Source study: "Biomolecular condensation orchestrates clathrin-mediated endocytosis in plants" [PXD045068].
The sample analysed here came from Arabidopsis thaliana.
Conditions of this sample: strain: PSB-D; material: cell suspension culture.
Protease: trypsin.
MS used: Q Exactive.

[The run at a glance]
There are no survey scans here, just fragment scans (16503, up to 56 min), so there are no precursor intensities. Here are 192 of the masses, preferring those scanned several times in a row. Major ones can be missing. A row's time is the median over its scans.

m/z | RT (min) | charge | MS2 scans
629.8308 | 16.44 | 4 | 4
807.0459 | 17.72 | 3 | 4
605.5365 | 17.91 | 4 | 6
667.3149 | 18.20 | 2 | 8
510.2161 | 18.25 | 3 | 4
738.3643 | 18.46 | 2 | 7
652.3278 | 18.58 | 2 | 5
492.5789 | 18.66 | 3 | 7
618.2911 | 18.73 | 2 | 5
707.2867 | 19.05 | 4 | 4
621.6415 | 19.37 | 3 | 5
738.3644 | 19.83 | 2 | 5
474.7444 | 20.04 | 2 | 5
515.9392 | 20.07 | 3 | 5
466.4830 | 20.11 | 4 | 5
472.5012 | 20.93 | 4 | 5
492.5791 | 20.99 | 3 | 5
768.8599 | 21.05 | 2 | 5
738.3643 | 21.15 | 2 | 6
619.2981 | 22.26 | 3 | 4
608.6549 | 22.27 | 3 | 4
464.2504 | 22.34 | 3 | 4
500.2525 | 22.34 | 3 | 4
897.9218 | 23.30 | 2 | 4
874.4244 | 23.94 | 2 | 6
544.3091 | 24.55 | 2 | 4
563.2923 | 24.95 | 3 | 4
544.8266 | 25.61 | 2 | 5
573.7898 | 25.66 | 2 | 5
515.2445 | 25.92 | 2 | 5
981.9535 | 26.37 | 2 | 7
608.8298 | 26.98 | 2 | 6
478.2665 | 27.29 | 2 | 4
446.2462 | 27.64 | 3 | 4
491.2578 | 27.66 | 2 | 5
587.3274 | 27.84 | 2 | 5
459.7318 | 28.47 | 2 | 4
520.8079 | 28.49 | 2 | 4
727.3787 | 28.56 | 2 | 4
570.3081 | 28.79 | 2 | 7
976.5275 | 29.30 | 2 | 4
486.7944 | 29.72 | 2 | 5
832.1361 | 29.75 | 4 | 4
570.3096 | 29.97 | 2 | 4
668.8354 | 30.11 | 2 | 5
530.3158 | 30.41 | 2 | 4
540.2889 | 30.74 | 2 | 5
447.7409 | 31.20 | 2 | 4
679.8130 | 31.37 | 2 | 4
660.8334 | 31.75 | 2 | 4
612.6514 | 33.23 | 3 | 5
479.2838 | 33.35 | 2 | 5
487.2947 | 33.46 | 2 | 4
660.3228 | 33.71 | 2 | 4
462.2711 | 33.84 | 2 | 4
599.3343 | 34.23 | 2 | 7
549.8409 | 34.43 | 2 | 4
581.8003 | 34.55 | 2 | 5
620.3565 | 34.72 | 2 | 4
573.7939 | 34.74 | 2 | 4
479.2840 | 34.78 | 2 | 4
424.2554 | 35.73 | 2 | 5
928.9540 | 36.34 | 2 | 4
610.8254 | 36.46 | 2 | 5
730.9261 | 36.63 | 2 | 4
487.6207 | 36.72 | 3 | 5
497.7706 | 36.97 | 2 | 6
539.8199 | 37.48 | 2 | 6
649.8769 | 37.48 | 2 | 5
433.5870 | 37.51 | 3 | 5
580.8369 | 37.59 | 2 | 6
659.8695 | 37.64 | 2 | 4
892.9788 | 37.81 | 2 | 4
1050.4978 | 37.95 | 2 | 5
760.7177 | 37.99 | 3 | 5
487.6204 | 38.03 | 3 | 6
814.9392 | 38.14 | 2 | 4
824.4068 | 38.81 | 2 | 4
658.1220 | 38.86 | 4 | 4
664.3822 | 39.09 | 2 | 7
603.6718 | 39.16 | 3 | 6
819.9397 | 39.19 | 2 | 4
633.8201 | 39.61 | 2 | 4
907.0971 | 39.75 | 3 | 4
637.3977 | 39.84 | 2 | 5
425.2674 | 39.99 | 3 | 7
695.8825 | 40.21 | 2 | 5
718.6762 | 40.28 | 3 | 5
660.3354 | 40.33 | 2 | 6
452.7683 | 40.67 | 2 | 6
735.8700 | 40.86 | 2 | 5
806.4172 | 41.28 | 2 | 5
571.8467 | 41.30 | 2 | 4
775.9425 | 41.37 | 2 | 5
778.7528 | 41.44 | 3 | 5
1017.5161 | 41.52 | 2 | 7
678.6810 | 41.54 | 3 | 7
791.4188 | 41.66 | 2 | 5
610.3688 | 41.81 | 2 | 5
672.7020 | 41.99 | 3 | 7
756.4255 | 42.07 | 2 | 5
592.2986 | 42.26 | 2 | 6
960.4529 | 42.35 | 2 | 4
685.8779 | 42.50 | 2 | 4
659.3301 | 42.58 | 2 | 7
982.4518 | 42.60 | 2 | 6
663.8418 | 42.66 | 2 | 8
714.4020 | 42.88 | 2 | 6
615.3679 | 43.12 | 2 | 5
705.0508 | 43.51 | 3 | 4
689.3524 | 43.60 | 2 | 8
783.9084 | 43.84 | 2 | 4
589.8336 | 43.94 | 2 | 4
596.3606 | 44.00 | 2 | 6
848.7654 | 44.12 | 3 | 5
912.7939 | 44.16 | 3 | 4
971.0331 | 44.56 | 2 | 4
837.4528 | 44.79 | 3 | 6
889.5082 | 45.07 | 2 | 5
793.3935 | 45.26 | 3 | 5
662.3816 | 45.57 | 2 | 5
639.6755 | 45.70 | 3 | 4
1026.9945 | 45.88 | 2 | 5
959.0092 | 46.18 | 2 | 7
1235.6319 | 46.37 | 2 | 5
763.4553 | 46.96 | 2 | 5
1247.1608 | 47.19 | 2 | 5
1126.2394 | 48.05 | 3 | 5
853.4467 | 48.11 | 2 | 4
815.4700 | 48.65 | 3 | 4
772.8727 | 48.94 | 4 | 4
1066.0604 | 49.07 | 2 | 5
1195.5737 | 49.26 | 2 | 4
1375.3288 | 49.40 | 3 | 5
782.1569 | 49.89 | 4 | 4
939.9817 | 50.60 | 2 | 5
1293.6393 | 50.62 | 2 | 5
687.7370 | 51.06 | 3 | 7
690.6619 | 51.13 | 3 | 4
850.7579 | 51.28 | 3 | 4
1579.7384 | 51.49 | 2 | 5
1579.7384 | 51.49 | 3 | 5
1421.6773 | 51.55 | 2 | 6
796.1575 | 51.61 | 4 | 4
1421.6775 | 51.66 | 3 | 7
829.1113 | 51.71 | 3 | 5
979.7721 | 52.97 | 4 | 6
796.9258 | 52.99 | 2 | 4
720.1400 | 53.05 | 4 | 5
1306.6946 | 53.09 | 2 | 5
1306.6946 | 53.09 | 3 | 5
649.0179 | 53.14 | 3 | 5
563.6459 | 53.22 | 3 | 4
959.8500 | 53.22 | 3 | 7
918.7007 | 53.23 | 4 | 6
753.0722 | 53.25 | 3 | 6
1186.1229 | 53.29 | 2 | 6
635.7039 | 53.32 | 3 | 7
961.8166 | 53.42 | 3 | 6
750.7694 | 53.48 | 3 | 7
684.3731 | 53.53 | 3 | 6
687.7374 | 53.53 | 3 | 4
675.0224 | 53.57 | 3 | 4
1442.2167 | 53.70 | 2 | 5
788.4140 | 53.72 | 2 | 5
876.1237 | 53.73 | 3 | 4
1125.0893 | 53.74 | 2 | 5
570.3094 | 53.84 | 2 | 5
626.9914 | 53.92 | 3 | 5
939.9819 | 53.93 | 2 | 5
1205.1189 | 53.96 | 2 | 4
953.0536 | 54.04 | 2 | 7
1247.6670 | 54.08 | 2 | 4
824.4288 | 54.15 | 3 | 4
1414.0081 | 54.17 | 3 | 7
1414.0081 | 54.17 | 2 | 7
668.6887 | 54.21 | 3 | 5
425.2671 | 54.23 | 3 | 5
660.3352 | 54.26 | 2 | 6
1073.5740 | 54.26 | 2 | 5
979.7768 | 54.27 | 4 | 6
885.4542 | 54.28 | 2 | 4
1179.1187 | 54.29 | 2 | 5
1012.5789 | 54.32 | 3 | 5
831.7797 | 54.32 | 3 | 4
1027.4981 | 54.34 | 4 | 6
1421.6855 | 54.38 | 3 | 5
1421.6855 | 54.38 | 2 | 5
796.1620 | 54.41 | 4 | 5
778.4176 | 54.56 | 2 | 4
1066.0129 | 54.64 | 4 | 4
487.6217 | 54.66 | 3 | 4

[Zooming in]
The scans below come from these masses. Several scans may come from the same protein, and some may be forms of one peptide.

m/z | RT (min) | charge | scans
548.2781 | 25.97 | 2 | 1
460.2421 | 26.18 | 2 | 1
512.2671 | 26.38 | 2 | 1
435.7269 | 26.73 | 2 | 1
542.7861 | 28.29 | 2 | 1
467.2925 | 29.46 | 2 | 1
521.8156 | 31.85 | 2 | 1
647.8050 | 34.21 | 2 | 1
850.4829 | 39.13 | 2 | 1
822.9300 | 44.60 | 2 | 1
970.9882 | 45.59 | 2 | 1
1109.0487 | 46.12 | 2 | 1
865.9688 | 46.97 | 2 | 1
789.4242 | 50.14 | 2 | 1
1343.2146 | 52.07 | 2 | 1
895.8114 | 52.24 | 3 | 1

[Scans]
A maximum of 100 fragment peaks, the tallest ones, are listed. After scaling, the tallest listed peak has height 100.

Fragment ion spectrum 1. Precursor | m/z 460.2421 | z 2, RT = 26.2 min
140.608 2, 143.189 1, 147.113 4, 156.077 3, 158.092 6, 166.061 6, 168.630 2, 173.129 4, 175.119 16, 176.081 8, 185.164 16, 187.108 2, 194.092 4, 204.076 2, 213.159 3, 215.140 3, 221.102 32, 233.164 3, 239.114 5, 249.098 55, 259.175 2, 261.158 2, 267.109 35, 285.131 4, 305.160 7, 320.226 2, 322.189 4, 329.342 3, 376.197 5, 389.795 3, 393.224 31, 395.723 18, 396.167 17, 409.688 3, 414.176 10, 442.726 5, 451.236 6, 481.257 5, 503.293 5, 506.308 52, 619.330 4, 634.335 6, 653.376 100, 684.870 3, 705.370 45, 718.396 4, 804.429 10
Potential peptides:
1. EHFIAFR (prob. 99%)
Protein: Protein argonaute 5 (AGO5, Q9SJK3)
Peak assignments:
y1-NH3 158.092
y1 175.119
internal FI-CO 233.164
a2 239.114
b2-H2O 249.098
internal FI 261.158
b2 267.109
y2-NH3 305.160
y2 322.189
y3-NH3 376.197
y3 393.224
y6 2+ 395.723
b3-H2O 396.167
b3 414.176
precursor-H2O 2+ 451.236
y4 506.308
y5 653.376

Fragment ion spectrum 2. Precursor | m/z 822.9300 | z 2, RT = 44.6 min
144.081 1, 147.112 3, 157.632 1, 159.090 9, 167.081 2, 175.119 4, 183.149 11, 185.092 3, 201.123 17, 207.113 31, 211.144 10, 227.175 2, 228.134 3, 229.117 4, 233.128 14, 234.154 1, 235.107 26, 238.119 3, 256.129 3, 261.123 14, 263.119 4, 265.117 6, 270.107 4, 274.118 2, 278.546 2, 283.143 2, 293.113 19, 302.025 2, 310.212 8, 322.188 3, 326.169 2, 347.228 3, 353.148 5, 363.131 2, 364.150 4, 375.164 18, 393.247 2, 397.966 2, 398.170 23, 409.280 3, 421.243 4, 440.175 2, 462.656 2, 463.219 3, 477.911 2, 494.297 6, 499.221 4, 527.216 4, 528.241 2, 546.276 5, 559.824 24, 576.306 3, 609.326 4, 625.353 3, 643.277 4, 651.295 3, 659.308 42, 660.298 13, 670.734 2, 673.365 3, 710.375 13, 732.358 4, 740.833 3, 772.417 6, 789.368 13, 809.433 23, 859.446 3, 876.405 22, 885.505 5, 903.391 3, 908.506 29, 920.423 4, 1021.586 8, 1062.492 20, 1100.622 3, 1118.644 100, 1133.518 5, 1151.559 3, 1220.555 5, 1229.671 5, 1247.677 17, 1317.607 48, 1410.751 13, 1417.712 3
Potential peptides:
1. SFYEPIVVTDFISK (prob. 99%)
Protein: Protein argonaute 5 (AGO5, Q9SJK3)
Peak assignments:
y1 147.112
internal PI-CO 183.149
internal VT 201.123
a2 207.113
internal PI 211.144
b2 235.107
internal YE-CO 265.117
internal YE 293.113
internal PIV 310.212
y3 347.228
internal TDF 364.150
b3 398.170
internal PIVV 409.280
internal VTDF 463.219
y4 494.297
a4 499.221
b4 527.216
y10 2+ 559.824
y5 609.326
internal PIVVTD 625.353
y6 710.375
y7 809.433
y8 908.506
y9 1021.586
y10-H2O 1100.622
y10 1118.644
b10 1151.559
y11-H2O 1229.671
y11 1247.677
y12 1410.751
Looks chimeric with: DLPYNIGDPYPSAWGSWSHFR/3 at m/z 822.38, with y1 175.119, b2 229.117, y2 322.188, b3 326.169, y4 546.276, y5 732.358, y7 876.405, y8 1062.492, y9 1133.518, y10 1220.555, y11 1317.607

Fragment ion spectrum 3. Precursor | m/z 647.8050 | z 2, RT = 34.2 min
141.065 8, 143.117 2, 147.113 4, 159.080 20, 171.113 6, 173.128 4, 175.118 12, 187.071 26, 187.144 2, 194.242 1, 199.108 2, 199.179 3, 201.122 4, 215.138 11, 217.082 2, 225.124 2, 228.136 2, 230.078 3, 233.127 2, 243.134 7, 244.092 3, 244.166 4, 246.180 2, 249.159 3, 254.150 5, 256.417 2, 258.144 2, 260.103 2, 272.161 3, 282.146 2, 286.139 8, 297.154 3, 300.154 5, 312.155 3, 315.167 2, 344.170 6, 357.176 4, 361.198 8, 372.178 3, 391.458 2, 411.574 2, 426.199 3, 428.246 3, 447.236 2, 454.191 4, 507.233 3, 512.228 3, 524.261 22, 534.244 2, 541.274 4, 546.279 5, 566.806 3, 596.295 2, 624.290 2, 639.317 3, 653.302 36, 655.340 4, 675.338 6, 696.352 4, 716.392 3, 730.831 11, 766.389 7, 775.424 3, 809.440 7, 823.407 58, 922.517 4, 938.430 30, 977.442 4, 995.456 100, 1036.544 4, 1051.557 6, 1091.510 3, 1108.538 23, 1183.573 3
Potential peptides:
1. GELGDGIEYWR (prob. 99%)
Protein: Protein argonaute 5 (AGO5, Q9SJK3)
Peak assignments:
internal LG-CO 143.117
internal LG 171.113
y1 175.118
b2 187.071
internal EL-CO 215.138
internal EL-H2O 225.124
internal GDG 230.078
internal EL 243.134
a3 272.161
b3-H2O 282.146
internal LGD 286.139
b3 300.154
y2-NH3 344.170
b4 357.176
y2 361.198
b5-H2O 454.191
y3-NH3 507.233
y3 524.261
y4 653.302
y5 766.389
y6 823.407
y7 938.430
y8-H2O 977.442
y8 995.456
y9-NH3 1091.510
y9 1108.538

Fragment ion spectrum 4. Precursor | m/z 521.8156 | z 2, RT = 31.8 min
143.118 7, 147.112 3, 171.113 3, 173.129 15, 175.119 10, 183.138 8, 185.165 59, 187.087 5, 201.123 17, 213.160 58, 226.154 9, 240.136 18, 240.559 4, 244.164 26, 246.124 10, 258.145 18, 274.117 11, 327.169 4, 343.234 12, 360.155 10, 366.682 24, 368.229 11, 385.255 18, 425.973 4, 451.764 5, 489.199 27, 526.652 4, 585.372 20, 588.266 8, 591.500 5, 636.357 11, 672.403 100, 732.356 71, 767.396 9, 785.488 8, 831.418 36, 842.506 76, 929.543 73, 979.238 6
Potential peptides:
1. ISGISSLPIR (prob. 99%)
Protein: Protein argonaute 5 (AGO5, Q9SJK3)
Peak assignments:
internal GI-CO 143.118
internal GI 171.113
a2 173.129
y1 175.119
b2 201.123
b3-H2O 240.136
b3 258.145
y3-NH3 368.229
y3 385.255
y5 585.372
y6 672.403
y7 785.488
y8 842.506
y9 929.543

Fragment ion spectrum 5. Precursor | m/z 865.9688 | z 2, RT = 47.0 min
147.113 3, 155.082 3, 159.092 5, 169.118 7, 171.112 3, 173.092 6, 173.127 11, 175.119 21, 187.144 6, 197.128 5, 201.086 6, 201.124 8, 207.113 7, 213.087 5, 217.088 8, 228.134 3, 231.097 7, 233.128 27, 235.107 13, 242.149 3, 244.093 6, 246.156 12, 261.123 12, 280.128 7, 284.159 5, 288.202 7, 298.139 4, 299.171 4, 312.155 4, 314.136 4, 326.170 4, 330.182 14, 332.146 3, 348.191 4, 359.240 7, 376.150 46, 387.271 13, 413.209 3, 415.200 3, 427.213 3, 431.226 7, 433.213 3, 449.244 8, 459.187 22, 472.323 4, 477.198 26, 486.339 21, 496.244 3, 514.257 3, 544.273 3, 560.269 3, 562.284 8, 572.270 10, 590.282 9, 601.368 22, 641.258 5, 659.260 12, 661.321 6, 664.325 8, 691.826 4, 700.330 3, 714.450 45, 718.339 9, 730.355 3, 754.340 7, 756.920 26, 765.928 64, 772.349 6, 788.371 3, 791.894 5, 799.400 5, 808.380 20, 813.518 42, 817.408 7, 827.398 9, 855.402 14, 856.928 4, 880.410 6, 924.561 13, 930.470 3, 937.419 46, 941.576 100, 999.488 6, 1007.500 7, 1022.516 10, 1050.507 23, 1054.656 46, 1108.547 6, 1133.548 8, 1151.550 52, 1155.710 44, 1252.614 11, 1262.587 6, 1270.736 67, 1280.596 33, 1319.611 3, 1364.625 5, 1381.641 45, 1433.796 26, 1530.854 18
Potential peptides:
1. EAPYDTIQVLDVVLR (prob. 99%)
Protein: Protein argonaute 5 (AGO5, Q9SJK3)
Peak assignments:
a2 173.092
y1 175.119
b2 201.086
internal QV 228.134
internal PY-CO 233.128
internal IQ 242.149
internal PY 261.123
b3-H2O 280.128
y2 288.202
b3 298.139
internal PYD 376.150
y3 387.271
internal PYDT 477.198
y4 486.339
internal PYDTI 590.282
y5 601.368
b6-H2O 659.260
y6 714.450
internal PYDTIQ 718.339
y13-H2O 2+ 756.920
y13 2+ 765.928
b7-H2O 772.349
y7 813.518
y8 941.576
y9 1054.656
y10 1155.710
y11 1270.736
y12 1433.796
y13 1530.854

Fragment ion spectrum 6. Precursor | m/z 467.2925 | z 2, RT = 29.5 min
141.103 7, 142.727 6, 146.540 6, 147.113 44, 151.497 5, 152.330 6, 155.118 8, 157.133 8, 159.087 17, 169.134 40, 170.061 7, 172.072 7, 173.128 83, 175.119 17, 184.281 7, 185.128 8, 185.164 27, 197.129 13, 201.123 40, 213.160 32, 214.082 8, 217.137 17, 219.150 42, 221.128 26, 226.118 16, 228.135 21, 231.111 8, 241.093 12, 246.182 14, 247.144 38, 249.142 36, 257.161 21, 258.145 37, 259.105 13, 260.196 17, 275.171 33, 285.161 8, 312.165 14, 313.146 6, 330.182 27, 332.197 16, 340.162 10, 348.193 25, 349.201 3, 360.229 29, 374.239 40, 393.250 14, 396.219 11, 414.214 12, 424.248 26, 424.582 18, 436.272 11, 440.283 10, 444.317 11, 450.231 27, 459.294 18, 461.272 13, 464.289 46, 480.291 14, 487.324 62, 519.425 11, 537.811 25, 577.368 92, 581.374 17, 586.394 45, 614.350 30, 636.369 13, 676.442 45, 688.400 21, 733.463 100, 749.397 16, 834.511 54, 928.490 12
Potential peptides:
1. VTFVIVQK (prob. 99%)
Protein: Protein argonaute 5 (AGO5, Q9SJK3)
Peak assignments:
y1 147.113
a2 173.128
b2 201.123
y2-H2O 257.161
y2-NH3 258.145
y2 275.171
b3-H2O 330.182
b3 348.193
internal FVI 360.229
y3 374.239
internal FVIV 459.294
y4 487.324
y5 586.394
y6 733.463
y7 834.511

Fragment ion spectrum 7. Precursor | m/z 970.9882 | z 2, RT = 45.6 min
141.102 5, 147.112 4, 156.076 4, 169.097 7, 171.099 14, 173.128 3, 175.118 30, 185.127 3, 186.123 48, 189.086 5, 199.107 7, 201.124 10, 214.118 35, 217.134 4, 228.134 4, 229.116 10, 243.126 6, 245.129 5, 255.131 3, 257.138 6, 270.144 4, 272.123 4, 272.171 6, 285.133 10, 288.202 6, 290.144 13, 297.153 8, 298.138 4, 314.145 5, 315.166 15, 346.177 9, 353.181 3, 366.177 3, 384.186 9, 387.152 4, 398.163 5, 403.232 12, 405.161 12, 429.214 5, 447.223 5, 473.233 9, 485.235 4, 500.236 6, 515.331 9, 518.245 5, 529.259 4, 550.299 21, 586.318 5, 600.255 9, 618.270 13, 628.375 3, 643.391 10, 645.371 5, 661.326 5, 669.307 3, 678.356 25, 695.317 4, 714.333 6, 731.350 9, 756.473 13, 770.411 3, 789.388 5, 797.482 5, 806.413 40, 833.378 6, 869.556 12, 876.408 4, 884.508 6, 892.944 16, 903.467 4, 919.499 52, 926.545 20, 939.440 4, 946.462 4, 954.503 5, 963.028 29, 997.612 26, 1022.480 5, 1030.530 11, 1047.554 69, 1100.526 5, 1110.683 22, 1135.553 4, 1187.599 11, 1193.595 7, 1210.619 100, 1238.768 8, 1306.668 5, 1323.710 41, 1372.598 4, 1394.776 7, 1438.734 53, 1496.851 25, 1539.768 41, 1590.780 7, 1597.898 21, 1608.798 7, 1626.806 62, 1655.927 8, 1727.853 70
Potential peptides:
1. NVTSTDLYQLQQFLDR (prob. 99%)
Protein: Protein argonaute 5 (AGO5, Q9SJK3)
Peak assignments:
internal VT-CO 173.128
y1 175.118
a2 186.123
internal TS 189.086
internal VT 201.124
b2 214.118
internal DL 229.116
y2 290.144
b3-H2O 297.153
b3-NH3 298.138
b3 315.166
b4-H2O 384.186
y3 403.232
internal TSTD 405.161
b5-H2O 485.235
y4 550.299
b6-H2O 600.255
b6 618.270
y5-NH3 661.326
y5 678.356
b7-NH3 714.333
b7 731.350
y6-NH3 789.388
y6 806.413
b8-H2O 876.408
y7 919.499
b9 1022.480
y8-NH3 1030.530
y8 1047.554
b10 1135.553
y9-NH3 1193.595
y9 1210.619
y10-NH3 1306.668
y10 1323.710
y11 1438.734
y12 1539.768
y13-H2O 1608.798
y13 1626.806
y14 1727.853

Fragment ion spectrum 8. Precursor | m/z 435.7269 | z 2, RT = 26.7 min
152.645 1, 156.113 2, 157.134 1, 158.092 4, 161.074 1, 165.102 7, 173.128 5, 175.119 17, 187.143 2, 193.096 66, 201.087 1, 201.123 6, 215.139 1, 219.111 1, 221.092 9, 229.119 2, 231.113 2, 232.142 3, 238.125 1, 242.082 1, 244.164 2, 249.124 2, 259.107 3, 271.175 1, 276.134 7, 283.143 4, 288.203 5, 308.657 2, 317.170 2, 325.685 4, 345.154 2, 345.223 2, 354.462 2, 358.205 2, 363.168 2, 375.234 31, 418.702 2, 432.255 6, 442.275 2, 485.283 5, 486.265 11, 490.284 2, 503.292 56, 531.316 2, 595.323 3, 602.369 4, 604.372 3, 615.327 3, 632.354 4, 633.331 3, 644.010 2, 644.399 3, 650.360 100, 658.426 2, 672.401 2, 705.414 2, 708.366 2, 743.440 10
Potential peptides:
1. GYFQSLR (prob. 99%)
Protein: Protein argonaute 5 (AGO5, Q9SJK3)
Peak assignments:
y1-NH3 158.092
internal SL-CO 173.128
y1 175.119
a2 193.096
internal SL 201.123
b2 221.092
y2-NH3 271.175
internal FQ 276.134
y2 288.203
y5-NH3 2+ 317.170
y5 2+ 325.685
internal FQS-H2O 345.154
y3-NH3 358.205
internal FQS 363.168
y3 375.234
y4-H2O 485.283
y4-NH3 486.265
y4 503.292
y5-H2O 632.354
y5-NH3 633.331
y5 650.360

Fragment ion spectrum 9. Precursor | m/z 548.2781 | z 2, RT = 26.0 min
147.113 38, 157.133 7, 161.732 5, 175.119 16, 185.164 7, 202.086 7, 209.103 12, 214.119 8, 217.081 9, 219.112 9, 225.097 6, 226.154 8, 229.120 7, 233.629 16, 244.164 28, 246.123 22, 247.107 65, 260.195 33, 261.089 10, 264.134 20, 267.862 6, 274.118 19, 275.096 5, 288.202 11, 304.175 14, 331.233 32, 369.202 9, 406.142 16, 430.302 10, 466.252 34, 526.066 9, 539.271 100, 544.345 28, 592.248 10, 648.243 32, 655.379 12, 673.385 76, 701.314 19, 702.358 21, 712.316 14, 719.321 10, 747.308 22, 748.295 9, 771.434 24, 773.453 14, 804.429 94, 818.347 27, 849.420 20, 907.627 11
Potential peptides:
1. QYMENVALK (prob. 99%)
Protein: Protein argonaute 5 (AGO5, Q9SJK3)
Peak assignments:
y1 147.113
internal NV 214.119
y2 260.195
internal ME 261.089
a2 264.134
b2-H2O 274.118
y3 331.233
b3-NH3 406.142
y4 430.302
precursor-H2O 2+ 539.271
y5 544.345
b5-H2O 648.243
y6-H2O 655.379
y6 673.385
b6-H2O 747.308
b6-NH3 748.295
y7 804.429
b7-H2O 818.347

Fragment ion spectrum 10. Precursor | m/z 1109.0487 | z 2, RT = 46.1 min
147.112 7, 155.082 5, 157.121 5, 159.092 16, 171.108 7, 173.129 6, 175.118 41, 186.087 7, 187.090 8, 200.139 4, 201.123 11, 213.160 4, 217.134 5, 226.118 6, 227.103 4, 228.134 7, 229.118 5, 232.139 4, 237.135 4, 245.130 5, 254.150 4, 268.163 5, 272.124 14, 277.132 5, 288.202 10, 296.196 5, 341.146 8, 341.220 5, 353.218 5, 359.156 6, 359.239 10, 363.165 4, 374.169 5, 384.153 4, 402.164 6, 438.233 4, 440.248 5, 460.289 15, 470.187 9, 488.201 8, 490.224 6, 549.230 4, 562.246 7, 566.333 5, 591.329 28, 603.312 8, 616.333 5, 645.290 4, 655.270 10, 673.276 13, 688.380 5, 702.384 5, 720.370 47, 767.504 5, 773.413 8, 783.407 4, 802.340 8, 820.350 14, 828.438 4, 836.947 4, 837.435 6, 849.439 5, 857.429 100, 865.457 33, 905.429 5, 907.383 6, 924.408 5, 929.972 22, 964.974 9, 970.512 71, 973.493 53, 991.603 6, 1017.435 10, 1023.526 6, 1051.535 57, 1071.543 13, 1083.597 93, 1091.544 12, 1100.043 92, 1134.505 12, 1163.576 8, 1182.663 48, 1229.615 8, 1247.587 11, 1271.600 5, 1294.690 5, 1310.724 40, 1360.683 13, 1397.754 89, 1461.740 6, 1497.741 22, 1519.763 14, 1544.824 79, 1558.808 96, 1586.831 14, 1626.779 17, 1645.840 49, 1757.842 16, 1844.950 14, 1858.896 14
Potential peptides:
1. DGVSEGQFSQVLLHEMTAIR (prob. 99%)
Protein: Protein argonaute 5 (AGO5, Q9SJK3)
Peak assignments:
y1 175.118
internal GQ 186.087
internal QV-CO 200.139
internal VL 213.160
internal QV 228.134
b3 272.124
y2 288.202
b4-H2O 341.146
internal QVL 341.220
b4 359.156
y3 359.239
internal QFS 363.165
internal SEGQ 402.164
y4 460.289
b5-H2O 470.187
b5 488.201
y5 591.329
b7-H2O 655.270
b7 673.276
y6 720.370
b8-H2O 802.340
b8 820.350
y14-NH3 2+ 828.438
y14 2+ 836.947
y7 857.429
y15 2+ 865.457
b9 907.383
y16 2+ 929.972
y17-NH3 2+ 964.974
y8 970.512
y17 2+ 973.493
b10-H2O 1017.435
y19 2+ 1051.535
y9 1083.597
precursor-H2O 2+ 1100.043
b11 1134.505
y10 1182.663
b12 1247.587
y11 1310.724
b13 1360.683
y12 1397.754
b14 1497.741
y13 1544.824
b15 1626.779

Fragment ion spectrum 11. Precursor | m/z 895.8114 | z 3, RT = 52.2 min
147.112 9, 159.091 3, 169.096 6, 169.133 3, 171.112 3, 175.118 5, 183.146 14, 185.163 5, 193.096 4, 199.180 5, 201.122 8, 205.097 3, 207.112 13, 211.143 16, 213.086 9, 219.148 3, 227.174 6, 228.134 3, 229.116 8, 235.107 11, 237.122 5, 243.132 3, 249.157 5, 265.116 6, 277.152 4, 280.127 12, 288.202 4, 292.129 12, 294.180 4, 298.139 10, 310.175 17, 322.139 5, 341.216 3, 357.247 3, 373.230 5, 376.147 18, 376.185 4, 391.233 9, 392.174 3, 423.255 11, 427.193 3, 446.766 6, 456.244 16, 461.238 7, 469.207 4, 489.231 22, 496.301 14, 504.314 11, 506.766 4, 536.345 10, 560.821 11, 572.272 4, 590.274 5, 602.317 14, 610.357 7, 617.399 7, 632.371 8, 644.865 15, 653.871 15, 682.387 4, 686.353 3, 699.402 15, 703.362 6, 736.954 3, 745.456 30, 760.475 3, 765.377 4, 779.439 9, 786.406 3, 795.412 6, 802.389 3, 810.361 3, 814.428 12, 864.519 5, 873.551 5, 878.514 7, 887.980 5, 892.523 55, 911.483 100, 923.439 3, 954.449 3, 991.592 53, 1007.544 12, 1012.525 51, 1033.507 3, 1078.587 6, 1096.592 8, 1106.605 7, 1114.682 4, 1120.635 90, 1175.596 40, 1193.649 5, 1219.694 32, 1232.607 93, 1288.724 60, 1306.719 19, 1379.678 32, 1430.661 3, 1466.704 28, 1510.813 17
Potential peptides:
1. LPPPVLQFVEVSFGYTPDYLIYK (prob. 90%)
2. PLPPVLQFVEVSFGYTPDYLIYK (prob. 10%)
The peaks leave doubt about the order of one residue pair.
Protein: ABC transporter F family member 1 (ABCF1, Q9FJH6)
Peak assignments for the leading candidate:
y1 147.112
a2 183.146
internal LI-CO 199.180
internal VE-CO 201.122
internal FG 205.097
internal SF-CO 207.112
b2 211.143
internal PD 213.086
internal LI 227.174
internal VE 229.116
internal SF 235.107
internal YT-CO 237.122
internal YL-CO 249.157
internal YT 265.116
internal YL 277.152
internal SFG 292.129
internal PPV 294.180
y2 310.175
internal GYT 322.139
internal VLQ 341.216
internal PDY 376.147
internal FVE 376.185
internal PPPV 391.233
y3 423.255
y7 2+ 456.244
internal FGYT 469.207
internal PDYL 489.231
b5 504.314
y8 2+ 506.766
y4 536.345
internal PDYLI 602.317
b6 617.399
internal PPPVLQ 632.371
y5-NH3 682.387
y5 699.402
b7 745.456
internal PDYLIY 765.377
y6 814.428
b8 892.523
y7 911.483
b9 991.592
y8 1012.525
b10 1120.635
y9 1175.596
b11 1219.694
y10 1232.607
b12-H2O 1288.724
b12 1306.719
y11 1379.678
y12 1466.704
b14 1510.813

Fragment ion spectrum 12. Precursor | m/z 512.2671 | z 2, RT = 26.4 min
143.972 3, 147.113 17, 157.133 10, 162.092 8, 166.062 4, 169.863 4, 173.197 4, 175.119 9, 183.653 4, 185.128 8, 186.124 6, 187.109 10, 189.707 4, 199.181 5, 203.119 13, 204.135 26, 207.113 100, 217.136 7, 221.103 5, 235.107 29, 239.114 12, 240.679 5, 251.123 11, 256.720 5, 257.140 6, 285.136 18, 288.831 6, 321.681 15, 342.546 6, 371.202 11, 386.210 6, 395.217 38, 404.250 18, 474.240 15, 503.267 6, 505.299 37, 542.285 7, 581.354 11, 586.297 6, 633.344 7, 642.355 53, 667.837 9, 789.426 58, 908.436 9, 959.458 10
Potential peptides:
1. SFFHTSLGK (prob. 99%)
Protein: Protein argonaute 5 (AGO5, Q9SJK3)
Peak assignments:
y1 147.113
y2-H2O 186.124
y2-NH3 187.109
y2 204.135
a2 207.113
internal HT-H2O 221.103
b2 235.107
internal HT 239.114
internal FH-CO 257.140
internal FH 285.136
y6 2+ 321.681
y7-H2O 2+ 386.210
y7 2+ 395.217
y4 404.250
precursor-H2O 2+ 503.267
y5 505.299
y6 642.355
y7 789.426

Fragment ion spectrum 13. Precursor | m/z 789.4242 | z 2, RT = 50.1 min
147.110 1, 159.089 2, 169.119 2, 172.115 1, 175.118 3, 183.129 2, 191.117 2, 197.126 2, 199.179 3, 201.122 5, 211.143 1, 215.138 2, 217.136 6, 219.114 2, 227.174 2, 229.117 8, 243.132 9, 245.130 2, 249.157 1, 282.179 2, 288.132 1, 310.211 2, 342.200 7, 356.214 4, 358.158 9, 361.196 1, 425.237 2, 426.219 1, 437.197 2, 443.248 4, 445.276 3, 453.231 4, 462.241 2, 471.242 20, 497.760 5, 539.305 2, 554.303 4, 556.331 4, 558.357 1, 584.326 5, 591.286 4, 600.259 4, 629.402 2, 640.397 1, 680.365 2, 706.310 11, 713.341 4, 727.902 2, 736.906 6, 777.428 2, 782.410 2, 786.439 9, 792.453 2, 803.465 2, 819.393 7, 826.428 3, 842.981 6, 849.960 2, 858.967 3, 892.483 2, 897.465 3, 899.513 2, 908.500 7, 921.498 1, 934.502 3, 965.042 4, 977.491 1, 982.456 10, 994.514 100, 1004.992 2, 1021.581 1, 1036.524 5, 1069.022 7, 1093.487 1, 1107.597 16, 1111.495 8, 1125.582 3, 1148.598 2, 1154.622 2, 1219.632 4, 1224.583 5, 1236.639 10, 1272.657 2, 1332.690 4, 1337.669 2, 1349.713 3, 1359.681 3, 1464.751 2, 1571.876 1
Potential peptides:
1. LDLELPALLYMMR (prob. 99%)
Protein: ABC transporter F family member 1 (ABCF1, Q9FJH6)
Peak assignments:
y1 175.118
internal LL-CO 199.179
a2 201.122
internal LP 211.143
internal LE-CO 215.138
internal LL 227.174
b2 229.117
internal LE 243.132
internal LPA 282.179
b3 342.200
internal LEL 356.214
internal DLE 358.158
y3 437.197
a4 443.248
b4-H2O 453.231
b4 471.242
y8 2+ 497.760
y9 2+ 554.303
a5 556.331
b5 584.326
y4 600.259
y5 713.341
y6 826.428
y7 897.465
y8-NH3 977.491
y8 994.514
y9 1107.597
y10 1236.639
y11-NH3 1332.690
y11 1349.713
y12 1464.751
Looks chimeric with: KGIEVLYMVDAIDEYAIGQLK/3 at m/z 790.09, with y1 147.110, y4 445.276, y5 558.357, b6 640.397, y7 792.453, b7 803.465, y8 921.498, b8 934.502, y9 1036.524, b10 1148.598, b11 1219.632

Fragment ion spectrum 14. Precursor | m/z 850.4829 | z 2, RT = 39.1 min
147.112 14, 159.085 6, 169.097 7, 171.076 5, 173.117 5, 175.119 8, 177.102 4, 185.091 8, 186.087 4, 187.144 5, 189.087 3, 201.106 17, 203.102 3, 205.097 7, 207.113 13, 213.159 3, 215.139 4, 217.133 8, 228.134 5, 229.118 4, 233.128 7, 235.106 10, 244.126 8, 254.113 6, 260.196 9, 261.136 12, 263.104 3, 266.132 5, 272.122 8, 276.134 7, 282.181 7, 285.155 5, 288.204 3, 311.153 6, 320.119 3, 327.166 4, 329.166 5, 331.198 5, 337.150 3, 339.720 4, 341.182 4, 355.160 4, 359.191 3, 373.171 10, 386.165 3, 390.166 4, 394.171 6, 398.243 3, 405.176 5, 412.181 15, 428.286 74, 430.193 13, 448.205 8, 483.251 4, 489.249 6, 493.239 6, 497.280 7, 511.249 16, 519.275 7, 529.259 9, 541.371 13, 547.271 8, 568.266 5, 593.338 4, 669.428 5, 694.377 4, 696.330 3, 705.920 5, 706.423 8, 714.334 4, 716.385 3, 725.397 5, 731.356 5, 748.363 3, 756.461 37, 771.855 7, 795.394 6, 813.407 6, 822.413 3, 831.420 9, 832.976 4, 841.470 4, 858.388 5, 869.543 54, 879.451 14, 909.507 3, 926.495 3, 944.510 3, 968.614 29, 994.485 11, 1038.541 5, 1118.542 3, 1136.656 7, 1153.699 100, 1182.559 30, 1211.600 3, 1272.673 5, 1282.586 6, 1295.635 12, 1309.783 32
Potential peptides:
1. STTTGVGQVISQLPAIK (prob. 99%)
Protein: a variant or close relative of Protein argonaute 5 (AGO5, Q9SJK3)
Peak assignments:
y1 147.112
internal PA 169.097
b2-H2O 171.076
internal TT-H2O 185.091
internal GQ 186.087
b2 189.087
internal TT 203.102
internal VI 213.159
internal QV 228.134
y2 260.196
b3-H2O 272.122
internal LPA 282.181
internal VGQ 285.155
internal TTGV 359.191
b4-H2O 373.171
y4 428.286
b5-H2O 430.193
b5 448.205
a6 519.275
b6-H2O 529.259
y5 541.371
b6 547.271
y6 669.428
y14 2+ 705.920
b8-H2O 714.334
y7 756.461
b9-H2O 813.407
b9 831.420
precursor-H2O 2+ 841.470
y8 869.543
b10-H2O 926.495
b10 944.510
y9 968.614
y11-NH3 1136.656
y11 1153.699
b13 1272.673
y13 1309.783

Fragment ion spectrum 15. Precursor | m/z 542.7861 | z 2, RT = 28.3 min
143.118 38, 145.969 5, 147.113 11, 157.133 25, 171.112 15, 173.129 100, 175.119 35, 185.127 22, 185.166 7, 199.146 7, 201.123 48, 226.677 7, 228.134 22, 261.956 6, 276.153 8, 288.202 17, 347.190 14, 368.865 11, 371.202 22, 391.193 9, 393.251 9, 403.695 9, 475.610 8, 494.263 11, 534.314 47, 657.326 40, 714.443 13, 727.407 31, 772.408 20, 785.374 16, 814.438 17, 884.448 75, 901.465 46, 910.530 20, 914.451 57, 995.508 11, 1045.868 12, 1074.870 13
Potential peptides:
1. TVVQYFAEK (prob. 99%)
Protein: Protein argonaute 5 (AGO5, Q9SJK3)
Peak assignments:
y1 147.113
a2 173.129
b2 201.123
y2 276.153
y3 347.190
y4 494.263
y5 657.326
y6 785.374
y7 884.448

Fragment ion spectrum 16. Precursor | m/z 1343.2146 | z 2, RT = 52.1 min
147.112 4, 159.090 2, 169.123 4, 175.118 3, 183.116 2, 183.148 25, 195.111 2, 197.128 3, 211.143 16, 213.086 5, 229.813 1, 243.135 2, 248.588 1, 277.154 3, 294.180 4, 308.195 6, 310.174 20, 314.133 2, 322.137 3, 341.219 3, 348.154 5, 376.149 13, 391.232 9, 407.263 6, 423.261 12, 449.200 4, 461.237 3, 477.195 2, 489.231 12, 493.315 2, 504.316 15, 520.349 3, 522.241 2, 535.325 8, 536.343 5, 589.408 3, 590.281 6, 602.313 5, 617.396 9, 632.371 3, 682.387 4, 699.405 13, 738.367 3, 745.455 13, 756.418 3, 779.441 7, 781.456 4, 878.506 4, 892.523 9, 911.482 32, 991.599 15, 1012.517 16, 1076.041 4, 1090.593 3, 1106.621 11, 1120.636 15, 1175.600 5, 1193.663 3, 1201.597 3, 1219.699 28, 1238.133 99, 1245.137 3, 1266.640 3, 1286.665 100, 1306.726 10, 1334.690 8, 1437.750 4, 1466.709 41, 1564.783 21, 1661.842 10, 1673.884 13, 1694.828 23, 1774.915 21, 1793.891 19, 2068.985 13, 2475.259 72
The same neutral mass as scan 11, at another charge and at about the same time. The peaks in common include that scan's y2, y3, y4, y5, y7, y8, y9 and y12.
Potential peptides:
1. LPPPVLQFVEVSFGYTPDYLIYK (prob. 99%)
Protein: ABC transporter F family member 1 (ABCF1, Q9FJH6)
Peak assignments:
y1 147.112
a2 183.148
internal PP 195.111
internal PV 197.128
b2 211.143
internal PD 213.086
internal YL 277.154
internal PPV 294.180
b3 308.195
y2 310.174
internal TPD 314.133
internal GYT 322.137
internal VLQ 341.219
internal PDY 376.149
internal PPPV 391.232
internal PPVL 407.263
y3 423.261
internal YTPD 477.195
internal PDYL 489.231
b5 504.316
internal PPVLQ 535.325
y4 536.343
internal PDYLI 602.313
b6 617.396
internal PPPVLQ 632.371
y5-NH3 682.387
y5 699.405
b7 745.455
b8 892.523
y7 911.482
b9 991.599
y8 1012.517
b10 1120.636
y9 1175.600
b11 1219.699
y21 2+ 1238.133
y22 2+ 1286.665
b12 1306.726
precursor-NH3 2+ 1334.690
y12 1466.709
b15 1673.884
y14 1694.828
b16 1774.915
y15 1793.891
y21 2475.259

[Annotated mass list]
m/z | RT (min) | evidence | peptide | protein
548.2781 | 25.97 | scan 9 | QYMENVALK | AGO5
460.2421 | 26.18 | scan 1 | EHFIAFR | AGO5
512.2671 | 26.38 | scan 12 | SFFHTSLGK | AGO5
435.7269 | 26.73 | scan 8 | GYFQSLR | AGO5
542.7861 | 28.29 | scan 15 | TVVQYFAEK | AGO5
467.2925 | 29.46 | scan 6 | VTFVIVQK | AGO5
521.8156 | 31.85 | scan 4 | ISGISSLPIR | AGO5
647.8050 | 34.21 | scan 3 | GELGDGIEYWR | AGO5
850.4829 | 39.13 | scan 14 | STTTGVGQVISQLPAIK | a variant or close relative of AGO5
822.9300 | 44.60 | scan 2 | SFYEPIVVTDFISK | AGO5
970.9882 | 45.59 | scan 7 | NVTSTDLYQLQQFLDR | AGO5
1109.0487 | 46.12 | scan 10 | DGVSEGQFSQVLLHEMTAIR | AGO5
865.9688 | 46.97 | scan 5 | EAPYDTIQVLDVVLR | AGO5
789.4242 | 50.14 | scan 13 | LDLELPALLYMMR | ABCF1
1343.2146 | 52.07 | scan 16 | LPPPVLQFVEVSFGYTPDYLIYK | ABCF1
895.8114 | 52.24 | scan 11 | LPPPVLQFVEVSFGYTPDYLIYK | ABCF1

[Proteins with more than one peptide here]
- Scans 1, 2, 3, 4, 5, 6, 7, 8, 9, 10, 12, 14 and 15: 13 peptides of Protein argonaute 5 (AGO5, Q9SJK3) or of its close relatives.
- Scans 11, 13 and 16: 2 peptides of ABC transporter F family member 1 (ABCF1, Q9FJH6). These scans cover residues 375-397 and 456-468 of its 595 residues.